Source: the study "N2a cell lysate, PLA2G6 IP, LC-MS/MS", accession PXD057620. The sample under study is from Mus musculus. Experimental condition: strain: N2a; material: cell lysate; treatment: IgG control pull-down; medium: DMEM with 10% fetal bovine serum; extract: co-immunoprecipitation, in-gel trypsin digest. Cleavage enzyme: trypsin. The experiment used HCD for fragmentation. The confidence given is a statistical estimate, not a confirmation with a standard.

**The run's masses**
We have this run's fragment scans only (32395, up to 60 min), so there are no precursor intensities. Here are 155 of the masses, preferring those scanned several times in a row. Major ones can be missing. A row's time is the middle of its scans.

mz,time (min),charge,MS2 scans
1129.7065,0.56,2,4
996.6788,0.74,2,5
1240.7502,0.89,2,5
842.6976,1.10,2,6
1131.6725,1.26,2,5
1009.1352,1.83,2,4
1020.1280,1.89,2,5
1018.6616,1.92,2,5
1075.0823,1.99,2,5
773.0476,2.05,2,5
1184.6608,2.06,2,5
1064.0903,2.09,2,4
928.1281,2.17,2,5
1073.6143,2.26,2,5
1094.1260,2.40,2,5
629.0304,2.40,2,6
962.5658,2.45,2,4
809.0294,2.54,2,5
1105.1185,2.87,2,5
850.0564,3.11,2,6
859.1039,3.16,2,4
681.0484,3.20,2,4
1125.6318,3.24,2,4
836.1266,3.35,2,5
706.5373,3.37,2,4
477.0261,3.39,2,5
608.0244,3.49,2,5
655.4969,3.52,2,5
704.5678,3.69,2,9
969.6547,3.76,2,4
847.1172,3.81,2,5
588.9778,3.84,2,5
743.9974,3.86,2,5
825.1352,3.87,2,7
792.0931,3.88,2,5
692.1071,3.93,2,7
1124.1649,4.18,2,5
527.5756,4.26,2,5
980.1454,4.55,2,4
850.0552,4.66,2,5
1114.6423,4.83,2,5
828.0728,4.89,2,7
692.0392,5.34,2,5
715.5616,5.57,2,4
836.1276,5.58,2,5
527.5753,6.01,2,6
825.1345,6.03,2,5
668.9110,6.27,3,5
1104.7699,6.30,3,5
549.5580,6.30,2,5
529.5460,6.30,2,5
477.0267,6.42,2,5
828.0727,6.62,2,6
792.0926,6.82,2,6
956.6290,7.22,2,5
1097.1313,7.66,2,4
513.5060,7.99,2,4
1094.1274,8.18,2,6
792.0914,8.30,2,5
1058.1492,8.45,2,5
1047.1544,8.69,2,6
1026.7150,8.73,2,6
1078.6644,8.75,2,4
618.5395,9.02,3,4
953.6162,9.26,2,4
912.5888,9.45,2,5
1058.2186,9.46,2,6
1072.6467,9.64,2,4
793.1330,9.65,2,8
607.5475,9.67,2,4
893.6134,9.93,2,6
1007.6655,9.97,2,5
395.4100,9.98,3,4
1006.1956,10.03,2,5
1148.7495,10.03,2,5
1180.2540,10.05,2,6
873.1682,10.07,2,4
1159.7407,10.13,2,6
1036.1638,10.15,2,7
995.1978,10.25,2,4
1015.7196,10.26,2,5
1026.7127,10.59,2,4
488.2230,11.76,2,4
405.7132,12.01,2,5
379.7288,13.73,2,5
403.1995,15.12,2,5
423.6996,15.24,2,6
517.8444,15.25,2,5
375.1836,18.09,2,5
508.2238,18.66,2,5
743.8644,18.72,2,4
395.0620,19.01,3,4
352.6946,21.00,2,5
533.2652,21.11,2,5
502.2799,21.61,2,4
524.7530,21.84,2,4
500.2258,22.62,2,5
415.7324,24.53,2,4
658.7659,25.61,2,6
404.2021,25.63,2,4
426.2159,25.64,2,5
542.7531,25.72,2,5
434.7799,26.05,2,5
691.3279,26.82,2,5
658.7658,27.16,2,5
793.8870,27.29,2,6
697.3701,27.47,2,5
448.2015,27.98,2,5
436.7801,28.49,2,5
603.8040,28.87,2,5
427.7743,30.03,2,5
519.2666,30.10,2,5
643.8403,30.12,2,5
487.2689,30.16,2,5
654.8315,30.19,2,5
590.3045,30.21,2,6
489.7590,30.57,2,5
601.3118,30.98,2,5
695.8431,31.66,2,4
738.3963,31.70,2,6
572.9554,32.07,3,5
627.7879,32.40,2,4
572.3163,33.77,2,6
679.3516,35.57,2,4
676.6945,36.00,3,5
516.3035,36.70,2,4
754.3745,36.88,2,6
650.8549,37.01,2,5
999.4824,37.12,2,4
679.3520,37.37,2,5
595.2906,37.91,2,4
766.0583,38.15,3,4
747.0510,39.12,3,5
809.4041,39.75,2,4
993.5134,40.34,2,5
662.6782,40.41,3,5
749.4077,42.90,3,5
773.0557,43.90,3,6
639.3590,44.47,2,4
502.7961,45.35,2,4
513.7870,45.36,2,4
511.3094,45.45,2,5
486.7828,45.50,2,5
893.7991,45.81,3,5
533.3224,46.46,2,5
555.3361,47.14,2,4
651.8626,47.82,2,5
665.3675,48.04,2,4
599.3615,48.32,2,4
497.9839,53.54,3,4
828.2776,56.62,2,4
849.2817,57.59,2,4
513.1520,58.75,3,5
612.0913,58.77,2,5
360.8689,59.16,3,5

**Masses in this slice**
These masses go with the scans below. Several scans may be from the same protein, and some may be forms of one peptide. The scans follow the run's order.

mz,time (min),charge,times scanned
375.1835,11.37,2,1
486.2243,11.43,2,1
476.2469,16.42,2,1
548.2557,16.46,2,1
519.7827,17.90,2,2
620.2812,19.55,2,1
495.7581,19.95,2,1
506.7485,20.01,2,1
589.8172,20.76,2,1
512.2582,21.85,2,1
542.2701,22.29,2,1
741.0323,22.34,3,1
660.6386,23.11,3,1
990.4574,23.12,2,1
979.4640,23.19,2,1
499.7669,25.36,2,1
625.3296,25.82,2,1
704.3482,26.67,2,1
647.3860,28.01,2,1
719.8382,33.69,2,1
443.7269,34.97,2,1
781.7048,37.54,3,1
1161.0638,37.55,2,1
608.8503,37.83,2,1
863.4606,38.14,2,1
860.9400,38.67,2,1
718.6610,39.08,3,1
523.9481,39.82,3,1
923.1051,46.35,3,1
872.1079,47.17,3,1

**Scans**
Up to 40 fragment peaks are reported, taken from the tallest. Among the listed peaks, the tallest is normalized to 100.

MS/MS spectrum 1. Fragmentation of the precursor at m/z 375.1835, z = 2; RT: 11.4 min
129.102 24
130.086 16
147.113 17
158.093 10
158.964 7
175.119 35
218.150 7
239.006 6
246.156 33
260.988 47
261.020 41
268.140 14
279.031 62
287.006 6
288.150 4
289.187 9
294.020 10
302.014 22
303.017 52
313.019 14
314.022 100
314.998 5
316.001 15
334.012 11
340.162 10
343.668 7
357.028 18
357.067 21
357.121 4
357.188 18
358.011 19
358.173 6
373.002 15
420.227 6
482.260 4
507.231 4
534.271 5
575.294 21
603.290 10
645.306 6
Fragment matches: 129.102: y1-H2O | 147.113: y1 | 130.086: y1-NH3 | 289.187: y3 | 218.150: y2 | 420.227: y4 | 534.271: y5
Candidate: NTNMAAK - very likely
Source protein: Plectin (Plec, Q9QXS1)

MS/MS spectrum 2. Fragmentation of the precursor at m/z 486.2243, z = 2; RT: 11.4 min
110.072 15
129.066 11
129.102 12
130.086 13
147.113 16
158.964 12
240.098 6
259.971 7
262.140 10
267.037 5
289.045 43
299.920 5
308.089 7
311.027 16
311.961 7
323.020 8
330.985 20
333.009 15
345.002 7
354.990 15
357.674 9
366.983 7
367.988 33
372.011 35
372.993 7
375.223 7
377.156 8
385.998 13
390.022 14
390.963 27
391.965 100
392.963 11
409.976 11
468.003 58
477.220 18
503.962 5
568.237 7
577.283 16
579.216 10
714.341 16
Fragment matches: 477.220: precursor-H2O^2+ | 147.113: y1 | 577.283: y5 | 714.341: y6 | 110.072: imm(H) | 130.086: y1-NH3 | 129.102: y1-H2O | 579.216: b5-H2O | 262.140: y2 | 357.674: y6^2+ | 377.156: b3-H2O | 375.223: y3 | 240.098: b2-H2O
Candidate: EQHSDLDK - near certain
Source protein: Peripherin (Prph, P15331)

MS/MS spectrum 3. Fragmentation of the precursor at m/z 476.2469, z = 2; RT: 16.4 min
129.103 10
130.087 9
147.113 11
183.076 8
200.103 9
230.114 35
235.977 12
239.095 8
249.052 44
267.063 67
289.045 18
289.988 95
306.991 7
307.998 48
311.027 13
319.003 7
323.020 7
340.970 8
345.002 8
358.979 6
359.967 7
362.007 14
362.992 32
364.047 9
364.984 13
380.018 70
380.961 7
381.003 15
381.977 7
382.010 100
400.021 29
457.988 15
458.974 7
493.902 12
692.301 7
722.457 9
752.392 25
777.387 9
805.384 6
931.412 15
Fragment matches: 752.392: y7 | 147.113: y1 | 129.103: y1-H2O | 200.103: b2 | 777.387: a8 | 130.087: y1-NH3 | 183.076: b2-NH3 | 692.301: b7 | 805.384: b8
Candidate: AQAEQAALK plus a sodium ion in place of a proton (+21.982 Da), site not determined - long shot
Source protein: Plectin (Plec, Q9QXS1), if the peptide is right

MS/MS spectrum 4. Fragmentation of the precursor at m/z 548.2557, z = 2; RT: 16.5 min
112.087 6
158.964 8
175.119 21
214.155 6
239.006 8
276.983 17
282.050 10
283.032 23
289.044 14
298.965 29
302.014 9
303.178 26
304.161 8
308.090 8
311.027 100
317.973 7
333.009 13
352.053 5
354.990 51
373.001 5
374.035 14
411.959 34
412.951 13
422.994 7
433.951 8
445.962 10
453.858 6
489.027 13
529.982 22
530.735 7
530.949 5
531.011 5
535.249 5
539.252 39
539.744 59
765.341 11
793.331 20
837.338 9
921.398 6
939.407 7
Fragment matches: -
Candidate: none found

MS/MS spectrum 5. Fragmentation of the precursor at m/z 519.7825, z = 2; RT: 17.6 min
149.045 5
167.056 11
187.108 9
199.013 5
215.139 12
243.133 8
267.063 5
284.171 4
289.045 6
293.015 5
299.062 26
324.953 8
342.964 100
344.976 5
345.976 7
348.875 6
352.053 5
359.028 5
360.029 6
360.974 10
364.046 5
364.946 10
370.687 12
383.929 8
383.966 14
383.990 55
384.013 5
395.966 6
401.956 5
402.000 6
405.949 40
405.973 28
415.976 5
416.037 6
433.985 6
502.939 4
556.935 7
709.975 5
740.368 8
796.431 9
Fragment matches: 215.139: a2 | 796.431: y7 | 243.133: b2 | 284.171: y2
Candidate: LEEQAALHK - very likely
Source protein: Plectin (Plec, Q9QXS1)

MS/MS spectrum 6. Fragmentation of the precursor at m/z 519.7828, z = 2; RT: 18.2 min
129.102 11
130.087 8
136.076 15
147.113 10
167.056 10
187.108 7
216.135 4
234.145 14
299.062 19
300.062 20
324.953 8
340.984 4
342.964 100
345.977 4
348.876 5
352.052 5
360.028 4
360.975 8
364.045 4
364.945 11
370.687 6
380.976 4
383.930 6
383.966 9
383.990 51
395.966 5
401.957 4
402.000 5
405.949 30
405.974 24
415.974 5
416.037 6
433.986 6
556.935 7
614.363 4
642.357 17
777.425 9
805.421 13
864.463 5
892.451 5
Fragment matches: 642.357: b6 | 136.076: imm(Y) | 234.145: y2 | 805.421: b7 | 129.102: y1-H2O | 147.113: y1 | 777.425: a7 | 130.087: y1-NH3 | 864.463: a8 | 892.451: b8 | 614.363: a6 | 216.135: y2-H2O
Candidate: LRDVSAYSK - long shot; else KQQDVIASK and a sodium ion in place of a proton (+21.982 Da), position not fixed by the fragments - long shot

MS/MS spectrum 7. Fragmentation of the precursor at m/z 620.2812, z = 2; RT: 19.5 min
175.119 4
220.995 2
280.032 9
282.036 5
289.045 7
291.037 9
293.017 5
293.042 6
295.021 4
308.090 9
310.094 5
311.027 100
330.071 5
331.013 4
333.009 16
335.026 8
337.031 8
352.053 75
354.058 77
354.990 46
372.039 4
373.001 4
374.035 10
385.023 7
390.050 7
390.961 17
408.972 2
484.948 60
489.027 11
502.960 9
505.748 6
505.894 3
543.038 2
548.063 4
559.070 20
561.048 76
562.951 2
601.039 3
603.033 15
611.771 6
Fragment matches: -
Candidate: not identified

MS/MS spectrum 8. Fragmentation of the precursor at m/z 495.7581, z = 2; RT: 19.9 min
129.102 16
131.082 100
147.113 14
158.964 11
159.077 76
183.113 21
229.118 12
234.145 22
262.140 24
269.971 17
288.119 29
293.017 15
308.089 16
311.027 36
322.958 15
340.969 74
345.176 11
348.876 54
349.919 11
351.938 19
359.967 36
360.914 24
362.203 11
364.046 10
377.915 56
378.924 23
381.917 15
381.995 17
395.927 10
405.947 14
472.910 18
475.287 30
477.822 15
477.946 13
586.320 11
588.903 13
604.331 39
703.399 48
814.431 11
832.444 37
Fragment matches: 131.082: a2 | 159.077: b2 | 703.399: y6 | 604.331: y5 | 832.444: y7 | 475.287: y4 | 288.119: b3 | 234.145: y2 | 129.102: y1-H2O | 147.113: y1 | 229.118: internal EV | 362.203: y3 | 814.431: y7-H2O | 586.320: y5-H2O | 345.176: y3-NH3
Candidate: SAEVELQSK - near certain
Source protein: Plectin (Plec, Q9QXS1)

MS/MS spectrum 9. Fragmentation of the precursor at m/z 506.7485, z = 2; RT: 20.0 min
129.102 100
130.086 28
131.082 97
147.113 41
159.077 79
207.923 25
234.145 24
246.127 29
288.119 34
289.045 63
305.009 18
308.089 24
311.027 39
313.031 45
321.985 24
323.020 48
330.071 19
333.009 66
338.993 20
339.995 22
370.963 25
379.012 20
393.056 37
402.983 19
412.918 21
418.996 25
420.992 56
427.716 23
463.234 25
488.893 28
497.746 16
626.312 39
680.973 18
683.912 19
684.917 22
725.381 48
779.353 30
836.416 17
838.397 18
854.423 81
Compared with scan 8, this peptide measures about 21.98 Da heavier. Recurring here: that scan's b2, b3, y1 and y2. Moved by the same mass: scan 8's y5 to 626.312, y6 to 725.381, y7 to 854.423.
Fragment matches: 129.102: y1-H2O | 131.082: a2 | 854.423: y7 | 159.077: b2 | 725.381: y6 | 147.113: y1 | 626.312: y5 | 288.119: b3 | 779.353: b7 | 130.086: y1-NH3 | 463.234: y8^2+ | 234.145: y2 | 427.716: y7^2+ | 836.416: y7-H2O | 497.746: precursor-H2O^2+
Candidate: SAEVELQSK with a sodium ion in place of a proton (+21.982 Da) (unlocalised) - very likely
Source protein: Plectin (Plec, Q9QXS1)

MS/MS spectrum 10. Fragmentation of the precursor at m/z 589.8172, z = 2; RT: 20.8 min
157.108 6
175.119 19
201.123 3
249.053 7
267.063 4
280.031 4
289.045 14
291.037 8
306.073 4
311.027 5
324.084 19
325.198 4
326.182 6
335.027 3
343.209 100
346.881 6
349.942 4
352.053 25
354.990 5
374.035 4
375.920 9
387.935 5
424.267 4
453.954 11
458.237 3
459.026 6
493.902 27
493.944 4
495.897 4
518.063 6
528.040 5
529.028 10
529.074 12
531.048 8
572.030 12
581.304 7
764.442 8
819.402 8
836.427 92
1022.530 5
Fragment matches: 343.209: y3 | 836.427: b8 | 175.119: y1 | 819.402: b8-NH3 | 581.304: precursor-NH3^2+ | 326.182: y3-NH3 | 157.108: y1-H2O | 1022.530: y10 | 325.198: y3-H2O | 424.267: b4 | 458.237: y4
Candidate: RGPLPAEDPAR - near certain
Source protein: Plectin (Plec, Q9QXS1)

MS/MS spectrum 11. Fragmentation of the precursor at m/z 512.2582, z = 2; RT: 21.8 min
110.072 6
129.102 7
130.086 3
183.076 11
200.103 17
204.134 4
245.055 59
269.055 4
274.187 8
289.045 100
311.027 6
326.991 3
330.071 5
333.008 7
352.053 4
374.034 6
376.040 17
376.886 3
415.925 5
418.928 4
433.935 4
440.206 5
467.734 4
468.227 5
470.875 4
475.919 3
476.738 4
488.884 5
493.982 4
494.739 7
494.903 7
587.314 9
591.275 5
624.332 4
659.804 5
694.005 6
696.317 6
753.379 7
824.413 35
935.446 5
Fragment matches: 824.413: y8 | 200.103: b2 | 183.076: b2-NH3 | 129.102: y1-H2O | 753.379: y7 | 468.227: y9-NH3^2+ | 935.446: y9-NH3 | 624.332: y6 | 467.734: y9-H2O^2+ | 204.134: y2 | 476.738: y9^2+ | 130.086: y1-NH3
Candidate: AQAEVEGLGK and a sodium ion in place of a proton (+21.982 Da), position not fixed by the fragments - very likely
Source protein: Plectin (Plec, Q9QXS1)

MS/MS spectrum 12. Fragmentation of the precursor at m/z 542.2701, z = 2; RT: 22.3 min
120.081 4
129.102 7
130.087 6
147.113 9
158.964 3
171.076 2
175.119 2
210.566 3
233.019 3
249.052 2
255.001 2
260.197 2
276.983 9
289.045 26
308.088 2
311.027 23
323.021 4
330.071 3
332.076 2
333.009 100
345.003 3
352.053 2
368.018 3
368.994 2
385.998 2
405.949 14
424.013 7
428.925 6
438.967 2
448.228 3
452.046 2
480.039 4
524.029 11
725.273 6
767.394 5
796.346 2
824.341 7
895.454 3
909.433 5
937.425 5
Fragment matches: 147.113: y1 | 824.341: b8 | 129.102: y1-H2O | 725.273: b7 | 130.087: y1-NH3 | 909.433: a9 | 767.394: y7 | 937.425: b9 | 448.228: y8^2+ | 895.454: y8 | 796.346: a8 | 171.076: b2-H2O | 260.197: y2
Candidate: STQGAEEVLK + a sodium ion in place of a proton (+21.982 Da) (site open) - very likely
Source protein: Plectin (Plec, Q9QXS1)

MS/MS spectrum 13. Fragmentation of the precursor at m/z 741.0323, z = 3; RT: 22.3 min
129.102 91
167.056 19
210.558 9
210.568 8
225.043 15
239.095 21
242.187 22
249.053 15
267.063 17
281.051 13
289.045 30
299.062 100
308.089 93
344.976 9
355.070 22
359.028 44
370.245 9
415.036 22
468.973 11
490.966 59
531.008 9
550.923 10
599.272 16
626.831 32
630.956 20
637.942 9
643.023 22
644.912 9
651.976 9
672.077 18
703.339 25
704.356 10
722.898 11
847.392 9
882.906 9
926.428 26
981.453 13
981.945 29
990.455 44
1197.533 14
Fragment matches: 129.102: y1-H2O | 990.455: y19^2+ | 981.945: y19-NH3^2+ | 926.428: y18^2+ | 703.339: b13^2+ | 242.187: b2 | 981.453: y19-H2O^2+ | 882.906: y17^2+ | 847.392: y16^2+ | 370.245: b3
Candidate: LKQSAEEQAQAQAQAQAAAEK and a sodium ion in place of a proton (+21.982 Da), position not fixed by the fragments - long shot
Source protein: Plectin (Plec, Q9QXS1), if the peptide is right

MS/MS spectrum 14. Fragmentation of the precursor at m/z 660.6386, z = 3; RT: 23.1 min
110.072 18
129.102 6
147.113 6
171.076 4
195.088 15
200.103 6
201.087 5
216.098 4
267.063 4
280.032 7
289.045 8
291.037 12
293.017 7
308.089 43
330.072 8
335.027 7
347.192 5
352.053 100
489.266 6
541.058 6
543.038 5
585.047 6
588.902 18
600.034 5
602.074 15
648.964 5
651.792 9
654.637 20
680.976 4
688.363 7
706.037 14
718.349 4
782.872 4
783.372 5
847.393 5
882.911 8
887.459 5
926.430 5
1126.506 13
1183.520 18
Fragment matches: 654.637: precursor-H2O^3+ | 882.911: y17^2+ | 688.363: y7 | 489.266: y5 | 147.113: y1 | 129.102: y1-H2O | 887.459: y9 | 847.393: y16^2+ | 783.372: y15^2+ isotope | 347.192: y3 | 926.430: y18^2+ | 782.872: y15^2+ | 216.098: b2
Candidate: QSAEEQAQAQAQAQAAAEK + a sodium ion in place of a proton (+21.982 Da) (site open) - likely
Source protein: Plectin (Plec, Q9QXS1), if the peptide is right

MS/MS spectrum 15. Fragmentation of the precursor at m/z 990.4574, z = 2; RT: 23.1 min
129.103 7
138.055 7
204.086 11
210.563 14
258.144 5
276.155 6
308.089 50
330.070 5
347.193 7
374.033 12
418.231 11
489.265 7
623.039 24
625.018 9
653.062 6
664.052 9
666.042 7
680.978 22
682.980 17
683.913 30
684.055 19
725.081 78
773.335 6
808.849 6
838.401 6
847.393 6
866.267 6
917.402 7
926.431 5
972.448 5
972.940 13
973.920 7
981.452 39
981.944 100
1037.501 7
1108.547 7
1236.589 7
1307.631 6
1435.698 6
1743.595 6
Fragment matches: -
Candidate: no reliable match

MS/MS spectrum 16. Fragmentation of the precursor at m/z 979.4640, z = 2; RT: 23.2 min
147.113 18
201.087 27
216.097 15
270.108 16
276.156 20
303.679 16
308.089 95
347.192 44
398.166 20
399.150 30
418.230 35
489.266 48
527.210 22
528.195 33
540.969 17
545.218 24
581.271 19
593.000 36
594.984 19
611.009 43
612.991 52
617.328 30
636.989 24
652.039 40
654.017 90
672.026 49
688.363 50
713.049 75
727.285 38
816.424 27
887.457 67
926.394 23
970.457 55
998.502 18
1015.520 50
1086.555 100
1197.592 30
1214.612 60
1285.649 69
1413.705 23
Fragment matches: 1086.555: y11 | 1285.649: y13 | 887.457: y9 | 1214.612: y12 | 970.457: precursor-H2O^2+ | 688.363: y7 | 1015.520: y10 | 489.266: y5 | 347.192: y3 | 727.285: b7-NH3 | 418.230: y4 | 528.195: b5-NH3 | 1197.592: y12-NH3 | 399.150: b4-NH3 | 617.328: y6 | 816.424: y8 | 201.087: internal AE | 545.218: b5 | 1413.705: y14 | 926.394: b9-NH3 | 527.210: b5-H2O | 276.156: y2 | 398.166: b4-H2O | 998.502: y10-NH3 | 147.113: y1 | 270.108: b3-NH3 | 216.097: b2
Candidate: QSAEEQAQAQAQAQAAAEK - near certain
Source protein: Plectin (Plec, Q9QXS1)

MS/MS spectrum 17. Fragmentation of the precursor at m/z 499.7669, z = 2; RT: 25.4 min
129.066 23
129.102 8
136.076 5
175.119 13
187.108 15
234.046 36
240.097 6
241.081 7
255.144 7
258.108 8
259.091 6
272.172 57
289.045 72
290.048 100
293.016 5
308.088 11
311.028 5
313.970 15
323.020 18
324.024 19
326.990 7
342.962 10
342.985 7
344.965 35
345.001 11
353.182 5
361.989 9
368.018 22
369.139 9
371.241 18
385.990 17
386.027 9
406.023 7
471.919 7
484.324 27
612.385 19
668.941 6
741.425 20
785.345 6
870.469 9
Fragment matches: 272.172: y2 | 741.425: y6 | 612.385: y5 | 175.119: y1 | 369.139: b3-H2O | 870.469: y7 | 258.108: b2 | 241.081: b2-NH3 | 255.144: y2-NH3 | 240.097: b2-H2O
Candidate: QEENIIPR - near certain
Source protein: Leucine-rich PPR motif-containing protein, mitochondrial (Lrpprc, Q6PB66)

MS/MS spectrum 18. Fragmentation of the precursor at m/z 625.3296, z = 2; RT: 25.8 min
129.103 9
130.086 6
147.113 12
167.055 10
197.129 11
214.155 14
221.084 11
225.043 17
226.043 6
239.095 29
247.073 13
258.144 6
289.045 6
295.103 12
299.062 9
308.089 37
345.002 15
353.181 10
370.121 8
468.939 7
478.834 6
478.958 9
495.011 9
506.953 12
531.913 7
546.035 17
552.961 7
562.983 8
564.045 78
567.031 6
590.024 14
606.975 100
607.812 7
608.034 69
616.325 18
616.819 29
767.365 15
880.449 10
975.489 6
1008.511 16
Fragment matches: 616.819: precursor-NH3^2+ | 616.325: precursor-H2O^2+ | 1008.511: y9 | 767.365: y7 | 214.155: a2 | 147.113: y1 | 880.449: y8 | 353.181: b3-NH3 | 129.103: y1-H2O | 258.144: y2-NH3 | 975.489: b9 | 130.086: y1-NH3
Candidate: QLQLAQEAAQK + a sodium ion in place of a proton (+21.982 Da) (site open) - likely
Source protein: Plectin (Plec, Q9QXS1), if the peptide is right

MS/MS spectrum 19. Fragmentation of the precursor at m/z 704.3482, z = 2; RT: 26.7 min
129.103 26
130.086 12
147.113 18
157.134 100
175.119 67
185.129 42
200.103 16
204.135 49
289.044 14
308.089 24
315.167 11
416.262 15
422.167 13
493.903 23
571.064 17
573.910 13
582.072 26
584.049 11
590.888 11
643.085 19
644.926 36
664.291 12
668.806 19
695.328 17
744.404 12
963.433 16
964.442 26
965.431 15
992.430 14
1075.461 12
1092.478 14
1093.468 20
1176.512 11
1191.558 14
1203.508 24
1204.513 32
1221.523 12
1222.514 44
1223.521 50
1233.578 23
Fragment matches: -
Candidate: not identified

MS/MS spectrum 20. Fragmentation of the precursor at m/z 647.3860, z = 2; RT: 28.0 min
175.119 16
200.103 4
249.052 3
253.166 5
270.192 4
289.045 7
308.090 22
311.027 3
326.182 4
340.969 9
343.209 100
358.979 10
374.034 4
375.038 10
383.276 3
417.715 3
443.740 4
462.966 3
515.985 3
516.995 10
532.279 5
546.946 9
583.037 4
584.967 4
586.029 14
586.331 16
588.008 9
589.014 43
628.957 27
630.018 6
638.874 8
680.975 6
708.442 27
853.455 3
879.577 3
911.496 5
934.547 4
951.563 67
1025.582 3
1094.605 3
Fragment matches: 343.209: y3 | 951.563: b8 | 708.442: b6 | 586.331: y5 | 175.119: y1 | 638.874: precursor-NH3^2+ | 253.166: b2-NH3 | 911.496: y8 | 270.192: b2 | 326.182: y3-NH3 | 383.276: b3
Candidate: LRLPLDKDPAR - near certain
Source protein: Plectin (Plec, Q9QXS1)

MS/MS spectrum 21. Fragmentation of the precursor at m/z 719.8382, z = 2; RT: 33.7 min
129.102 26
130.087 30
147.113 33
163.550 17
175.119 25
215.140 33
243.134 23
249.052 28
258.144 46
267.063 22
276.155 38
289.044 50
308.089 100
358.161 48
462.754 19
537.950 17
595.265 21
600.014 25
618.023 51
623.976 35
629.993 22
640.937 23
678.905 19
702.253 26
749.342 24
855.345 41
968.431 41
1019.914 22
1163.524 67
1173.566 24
Fragment matches: 1163.524: b10 | 358.161: b3 | 258.144: y2-H2O | 855.345: y7 | 968.431: y8 | 276.155: y2 | 147.113: y1 | 215.140: a2 | 130.087: y1-NH3 | 129.102: y1-H2O | 243.134: b2
Candidate: LEDLLQDAQDEK, carrying a sodium ion in place of a proton (+21.982 Da) at an undetermined site - very likely
Source protein: Plectin (Plec, Q9QXS1)

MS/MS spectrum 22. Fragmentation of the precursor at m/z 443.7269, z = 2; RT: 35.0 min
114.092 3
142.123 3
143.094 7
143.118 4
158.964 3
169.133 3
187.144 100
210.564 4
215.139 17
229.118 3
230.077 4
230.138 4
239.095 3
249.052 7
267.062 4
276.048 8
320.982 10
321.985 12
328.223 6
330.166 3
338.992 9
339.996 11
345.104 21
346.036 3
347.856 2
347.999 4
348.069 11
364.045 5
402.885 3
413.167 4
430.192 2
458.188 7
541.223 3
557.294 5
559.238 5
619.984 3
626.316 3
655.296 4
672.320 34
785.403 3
Fragment matches: -
Candidate: no peptide assigned

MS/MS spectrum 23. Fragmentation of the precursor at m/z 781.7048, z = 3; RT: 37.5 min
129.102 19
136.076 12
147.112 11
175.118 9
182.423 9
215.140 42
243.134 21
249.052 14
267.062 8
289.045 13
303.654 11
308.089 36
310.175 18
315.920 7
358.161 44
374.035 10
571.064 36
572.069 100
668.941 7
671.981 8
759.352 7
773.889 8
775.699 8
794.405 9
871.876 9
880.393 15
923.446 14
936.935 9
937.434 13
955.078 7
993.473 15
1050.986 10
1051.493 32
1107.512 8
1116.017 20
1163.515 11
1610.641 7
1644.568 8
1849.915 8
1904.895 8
Compared with scan 21, this peptide measures about 904.43 Da heavier. Recurring here: scan 21's b2, b3, b10 and y1.
Fragment matches: 358.161: b3 | 215.140: a2 | 243.134: b2 | 129.102: y1-H2O | 310.175: y2 | 993.473: y16^2+ | 880.393: y14^2+ | 923.446: y7 | 937.434: y15^2+ isotope | 136.076: imm(Y) | 147.112: y1 | 1163.515: b10 | 1050.986: y17^2+ | 936.935: y15^2+ | 794.405: y6 | 871.876: y14-NH3^2+ | 1904.895: b16 | 775.699: precursor-H2O^3+
Candidate: LEDLLQDAQDEKEQLNEYK and a sodium ion in place of a proton (+21.982 Da), position not fixed by the fragments - very likely
Source protein: Plectin (Plec, Q9QXS1)

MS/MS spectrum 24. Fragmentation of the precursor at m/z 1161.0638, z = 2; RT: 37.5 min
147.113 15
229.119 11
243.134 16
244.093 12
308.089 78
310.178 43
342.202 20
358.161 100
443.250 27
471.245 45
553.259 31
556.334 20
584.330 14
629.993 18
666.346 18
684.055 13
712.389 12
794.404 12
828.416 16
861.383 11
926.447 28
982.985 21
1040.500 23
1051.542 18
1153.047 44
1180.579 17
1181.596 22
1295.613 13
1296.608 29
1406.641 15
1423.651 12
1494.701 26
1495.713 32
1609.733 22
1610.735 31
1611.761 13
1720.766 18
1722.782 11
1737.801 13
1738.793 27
Against scan 23, the neutral mass is about 21.98 Da lighter. The peaks in common include scan 23's b2, b3, y1, y2 and y6.
Fragment matches: 358.161: b3 | 471.245: b4 | 310.178: y2 | 1495.713: y12 isotope | 553.259: y4 | 1610.735: y13 isotope | 1738.793: y14 isotope | 443.250: a4 | 1494.701: y12 | 1609.733: y13 | 556.334: a5 | 342.202: internal DLL | 666.346: y5 | 1051.542: y8 | 1720.766: y14-NH3 | 1180.579: y9 | 243.134: b2 | 147.113: y1 | 1406.641: y11-NH3 | 584.330: b5 | 1737.801: y14 | 1295.613: y10 | 244.093: internal QD | 712.389: b6 | 794.404: y6 | 229.119: internal DL
Candidate: LEDLLQDAQDEKEQLNEYK - near certain
Source protein: Plectin (Plec, Q9QXS1)

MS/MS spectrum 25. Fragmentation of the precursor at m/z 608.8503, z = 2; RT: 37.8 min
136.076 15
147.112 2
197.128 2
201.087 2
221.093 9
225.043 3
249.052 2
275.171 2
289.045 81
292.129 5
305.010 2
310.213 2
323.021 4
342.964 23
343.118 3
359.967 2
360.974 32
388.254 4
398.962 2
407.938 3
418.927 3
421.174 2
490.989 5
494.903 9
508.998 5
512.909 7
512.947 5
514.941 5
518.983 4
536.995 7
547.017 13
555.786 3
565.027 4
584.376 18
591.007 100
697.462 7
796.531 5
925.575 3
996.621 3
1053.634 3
Fragment matches: 584.376: y5 | 136.076: imm(Y) | 221.093: b2 | 697.462: y6 | 796.531: y7 | 292.129: b3 | 388.254: y3 | 1053.634: y10 | 925.575: y8 | 996.621: y9 | 275.171: y2 | 421.174: b4 | 147.112: y1
Candidate: YGAEVIPVLQK - near certain
Source protein: RecQ-like DNA helicase BLM (Blm, O88700)

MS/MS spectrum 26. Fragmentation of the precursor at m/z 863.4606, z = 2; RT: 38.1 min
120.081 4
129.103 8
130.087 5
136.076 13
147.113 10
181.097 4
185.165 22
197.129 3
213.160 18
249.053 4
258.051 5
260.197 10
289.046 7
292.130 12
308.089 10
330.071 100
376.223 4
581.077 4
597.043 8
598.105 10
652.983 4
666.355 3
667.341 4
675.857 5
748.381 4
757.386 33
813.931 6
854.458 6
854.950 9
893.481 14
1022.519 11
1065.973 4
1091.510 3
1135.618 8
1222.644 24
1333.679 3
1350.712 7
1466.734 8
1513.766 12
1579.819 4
Fragment matches: -
Candidate: unassigned

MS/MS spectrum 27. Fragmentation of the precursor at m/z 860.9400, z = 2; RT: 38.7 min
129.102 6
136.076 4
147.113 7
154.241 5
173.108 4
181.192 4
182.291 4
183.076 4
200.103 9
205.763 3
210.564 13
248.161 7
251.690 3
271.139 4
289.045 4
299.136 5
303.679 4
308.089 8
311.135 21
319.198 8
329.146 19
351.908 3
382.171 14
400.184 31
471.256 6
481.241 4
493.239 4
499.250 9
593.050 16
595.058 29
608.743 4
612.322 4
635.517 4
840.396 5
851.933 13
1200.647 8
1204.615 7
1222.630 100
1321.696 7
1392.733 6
Fragment matches: 1222.630: y11 | 400.184: b4 | 311.135: b3-H2O | 329.146: b3 | 382.171: b4-H2O | 851.933: precursor-H2O^2+ | 200.103: internal AQ | 499.250: b5 | 319.198: y3 | 1321.696: y12 | 248.161: y2 | 147.113: y1 | 1204.615: y11-H2O | 1392.733: y13 | 129.102: y1-H2O | 471.256: a5 | 183.076: b2-H2O | 481.241: b5-H2O | 271.139: internal AQA
Candidate: EAQAVPATLQELEATK with a sodium ion in place of a proton (+21.982 Da); the site is not settled - toss-up
Source protein: Plectin (Plec, Q9QXS1), if the peptide is right

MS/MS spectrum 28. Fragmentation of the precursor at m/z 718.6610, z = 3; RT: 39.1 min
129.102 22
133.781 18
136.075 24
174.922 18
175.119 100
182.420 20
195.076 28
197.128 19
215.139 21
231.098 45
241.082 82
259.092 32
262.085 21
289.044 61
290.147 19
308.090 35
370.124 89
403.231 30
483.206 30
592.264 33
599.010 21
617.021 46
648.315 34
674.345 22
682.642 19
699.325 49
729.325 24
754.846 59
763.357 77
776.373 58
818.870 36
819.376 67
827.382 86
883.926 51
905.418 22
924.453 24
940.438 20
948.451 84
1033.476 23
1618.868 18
Fragment matches: -
Candidate: not identified

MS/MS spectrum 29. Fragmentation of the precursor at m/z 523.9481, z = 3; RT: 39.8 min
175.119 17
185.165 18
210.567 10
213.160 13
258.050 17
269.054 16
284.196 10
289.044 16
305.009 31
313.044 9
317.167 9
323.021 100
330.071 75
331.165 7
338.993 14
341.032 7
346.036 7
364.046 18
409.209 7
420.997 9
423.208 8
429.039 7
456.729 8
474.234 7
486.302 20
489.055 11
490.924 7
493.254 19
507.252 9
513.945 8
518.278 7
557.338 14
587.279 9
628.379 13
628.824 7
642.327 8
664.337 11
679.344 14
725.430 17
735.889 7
Fragment matches: 486.302: y4 | 185.165: a2 | 175.119: y1 | 725.430: y7 | 557.338: y5 | 679.344: y13^2+ | 213.160: b2 | 628.379: y6 | 284.196: b3 | 587.279: y11^2+ | 490.924: y14^3+ | 518.278: precursor-NH3^3+ | 735.889: y14^2+
Candidate: VLALPEPSPAAPTLR + a calcium ion in place of two protons (+37.947 Da) (site open) - very likely
Source protein: Plectin (Plec, Q9QXS1)

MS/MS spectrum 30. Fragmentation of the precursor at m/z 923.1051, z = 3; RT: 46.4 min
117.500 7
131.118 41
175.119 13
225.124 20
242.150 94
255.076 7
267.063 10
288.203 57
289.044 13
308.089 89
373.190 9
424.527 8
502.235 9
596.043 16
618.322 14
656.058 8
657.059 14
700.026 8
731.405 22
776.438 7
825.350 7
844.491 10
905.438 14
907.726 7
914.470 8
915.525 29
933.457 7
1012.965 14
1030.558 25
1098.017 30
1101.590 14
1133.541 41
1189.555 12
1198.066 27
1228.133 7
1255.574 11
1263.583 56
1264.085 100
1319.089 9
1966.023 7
Fragment matches: 1264.085: y22^2+ isotope | 242.150: b2 | 288.203: y2 | 1263.583: y22^2+ | 1133.541: y20^2+ | 1098.017: y19^2+ | 915.525: y8 | 1198.066: y21^2+ | 1030.558: y9 | 731.405: y6 | 225.124: b2-NH3 | 1012.965: y17^2+ | 1101.590: y10 | 618.322: y5 | 175.119: y1 | 1189.555: y21-NH3^2+ | 844.491: y7 | 1319.089: y23-NH3^2+ | 502.235: b4 | 373.190: b3
Candidate: LQMEAGLC[+57.0215]EEQLNQADALLQSDIR plus a sodium ion in place of a proton (+21.982 Da), site not determined - very likely
Source protein: Plectin (Plec, Q9QXS1)

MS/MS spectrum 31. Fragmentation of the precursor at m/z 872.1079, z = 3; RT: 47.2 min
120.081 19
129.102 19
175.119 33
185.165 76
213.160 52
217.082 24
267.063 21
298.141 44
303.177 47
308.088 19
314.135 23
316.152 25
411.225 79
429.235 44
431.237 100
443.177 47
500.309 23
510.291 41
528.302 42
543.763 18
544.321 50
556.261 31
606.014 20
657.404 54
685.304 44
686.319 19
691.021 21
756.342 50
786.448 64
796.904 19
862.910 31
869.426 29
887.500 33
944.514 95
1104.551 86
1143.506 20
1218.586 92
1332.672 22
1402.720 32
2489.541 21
Fragment matches: 431.237: y3 | 944.514: y8 | 1218.586: y10 | 1104.551: y9 | 411.225: b4-H2O | 185.165: a2 | 786.448: y6 | 657.404: y5 | 213.160: b2 | 544.321: y4 | 443.177: internal PTDE | 303.177: y2 | 298.141: internal VDT-H2O | 429.235: b4 | 685.304: internal PTDELE | 528.302: b5 | 510.291: b5-H2O | 887.500: y7 | 175.119: y1 | 1402.720: y12 | 556.261: internal PTDEL | 316.152: internal VDT | 217.082: internal DT | 314.135: internal PTD | 500.309: a5
Candidate: LVDTVPTDELEALNC[+57.0215]GTELLQQR - near certain
Source protein: RecQ-like DNA helicase BLM (Blm, O88700)

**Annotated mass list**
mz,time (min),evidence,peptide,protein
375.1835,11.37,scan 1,NTNMAAK,Plec
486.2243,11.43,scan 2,EQHSDLDK,Prph
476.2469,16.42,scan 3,"AQAEQAALK plus a sodium ion in place of a proton (+21.982 Da), site not determined (only a guess)","Plec, if the peptide is right"
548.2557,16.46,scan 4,unassigned,-
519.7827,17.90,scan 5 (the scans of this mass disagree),LEEQAALHK,Plec
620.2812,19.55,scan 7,unassigned,-
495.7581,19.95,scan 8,SAEVELQSK,Plec
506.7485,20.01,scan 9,SAEVELQSK with a sodium ion in place of a proton (+21.982 Da) (unlocalised),Plec
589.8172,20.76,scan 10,RGPLPAEDPAR,Plec
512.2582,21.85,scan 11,"AQAEVEGLGK, carrying a sodium ion in place of a proton (+21.982 Da) at an undetermined site",Plec
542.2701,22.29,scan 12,STQGAEEVLK + a sodium ion in place of a proton (+21.982 Da) (site open),Plec
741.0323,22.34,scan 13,LKQSAEEQAQAQAQAQAAAEK with a sodium ion in place of a proton (+21.982 Da) (unlocalised) (only a guess),"Plec, if the peptide is right"
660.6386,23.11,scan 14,QSAEEQAQAQAQAQAAAEK with a sodium ion in place of a proton (+21.982 Da) (unlocalised) (uncertain),"Plec, if the peptide is right"
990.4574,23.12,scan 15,unassigned,-
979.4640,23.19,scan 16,QSAEEQAQAQAQAQAAAEK,Plec
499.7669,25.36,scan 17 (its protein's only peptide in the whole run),QEENIIPR,Lrpprc (rests on one peptide)
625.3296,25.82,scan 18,QLQLAQEAAQK with a sodium ion in place of a proton (+21.982 Da) (unlocalised) (uncertain),"Plec, if the peptide is right"
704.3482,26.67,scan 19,unassigned,-
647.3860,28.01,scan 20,LRLPLDKDPAR,Plec
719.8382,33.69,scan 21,LEDLLQDAQDEK + a sodium ion in place of a proton (+21.982 Da) (site open),Plec
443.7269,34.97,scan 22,unassigned,-
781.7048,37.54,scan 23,LEDLLQDAQDEKEQLNEYK with a sodium ion in place of a proton (+21.982 Da) (unlocalised),Plec
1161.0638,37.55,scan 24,LEDLLQDAQDEKEQLNEYK,Plec
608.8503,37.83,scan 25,YGAEVIPVLQK,Blm
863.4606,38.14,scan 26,unassigned,-
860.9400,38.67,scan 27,"EAQAVPATLQELEATK, carrying a sodium ion in place of a proton (+21.982 Da) at an undetermined site (only a guess)","Plec, if the peptide is right"
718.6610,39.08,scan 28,unassigned,-
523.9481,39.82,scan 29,"VLALPEPSPAAPTLR plus a calcium ion in place of two protons (+37.947 Da), site not determined",Plec
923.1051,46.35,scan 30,LQMEAGLC[+57.0215]EEQLNQADALLQSDIR with a sodium ion in place of a proton (+21.982 Da) (unlocalised),Plec
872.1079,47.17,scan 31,LVDTVPTDELEALNC[+57.0215]GTELLQQR,Blm

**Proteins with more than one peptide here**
- Scans 1, 5, 8, 9, 10, 11, 12, 16, 20, 21, 23, 24, 29 and 30: 12 peptides of Plectin (Plec, Q9QXS1). These scans cover residues 130-140, 549-572, 793-799, 905-923, 1152-1162, 1174-1183, 1195-1209, 1242-1251, 1718-1726, 2025-2033 and 2264-2282 of its 4691 residues. Scans 3, 13, 14, 18 and 27 may belong here too.
- Scans 25 and 31: 2 peptides of RecQ-like DNA helicase BLM (Blm, O88700). These scans cover residues 387-409 and 1279-1289 of its 1416 residues.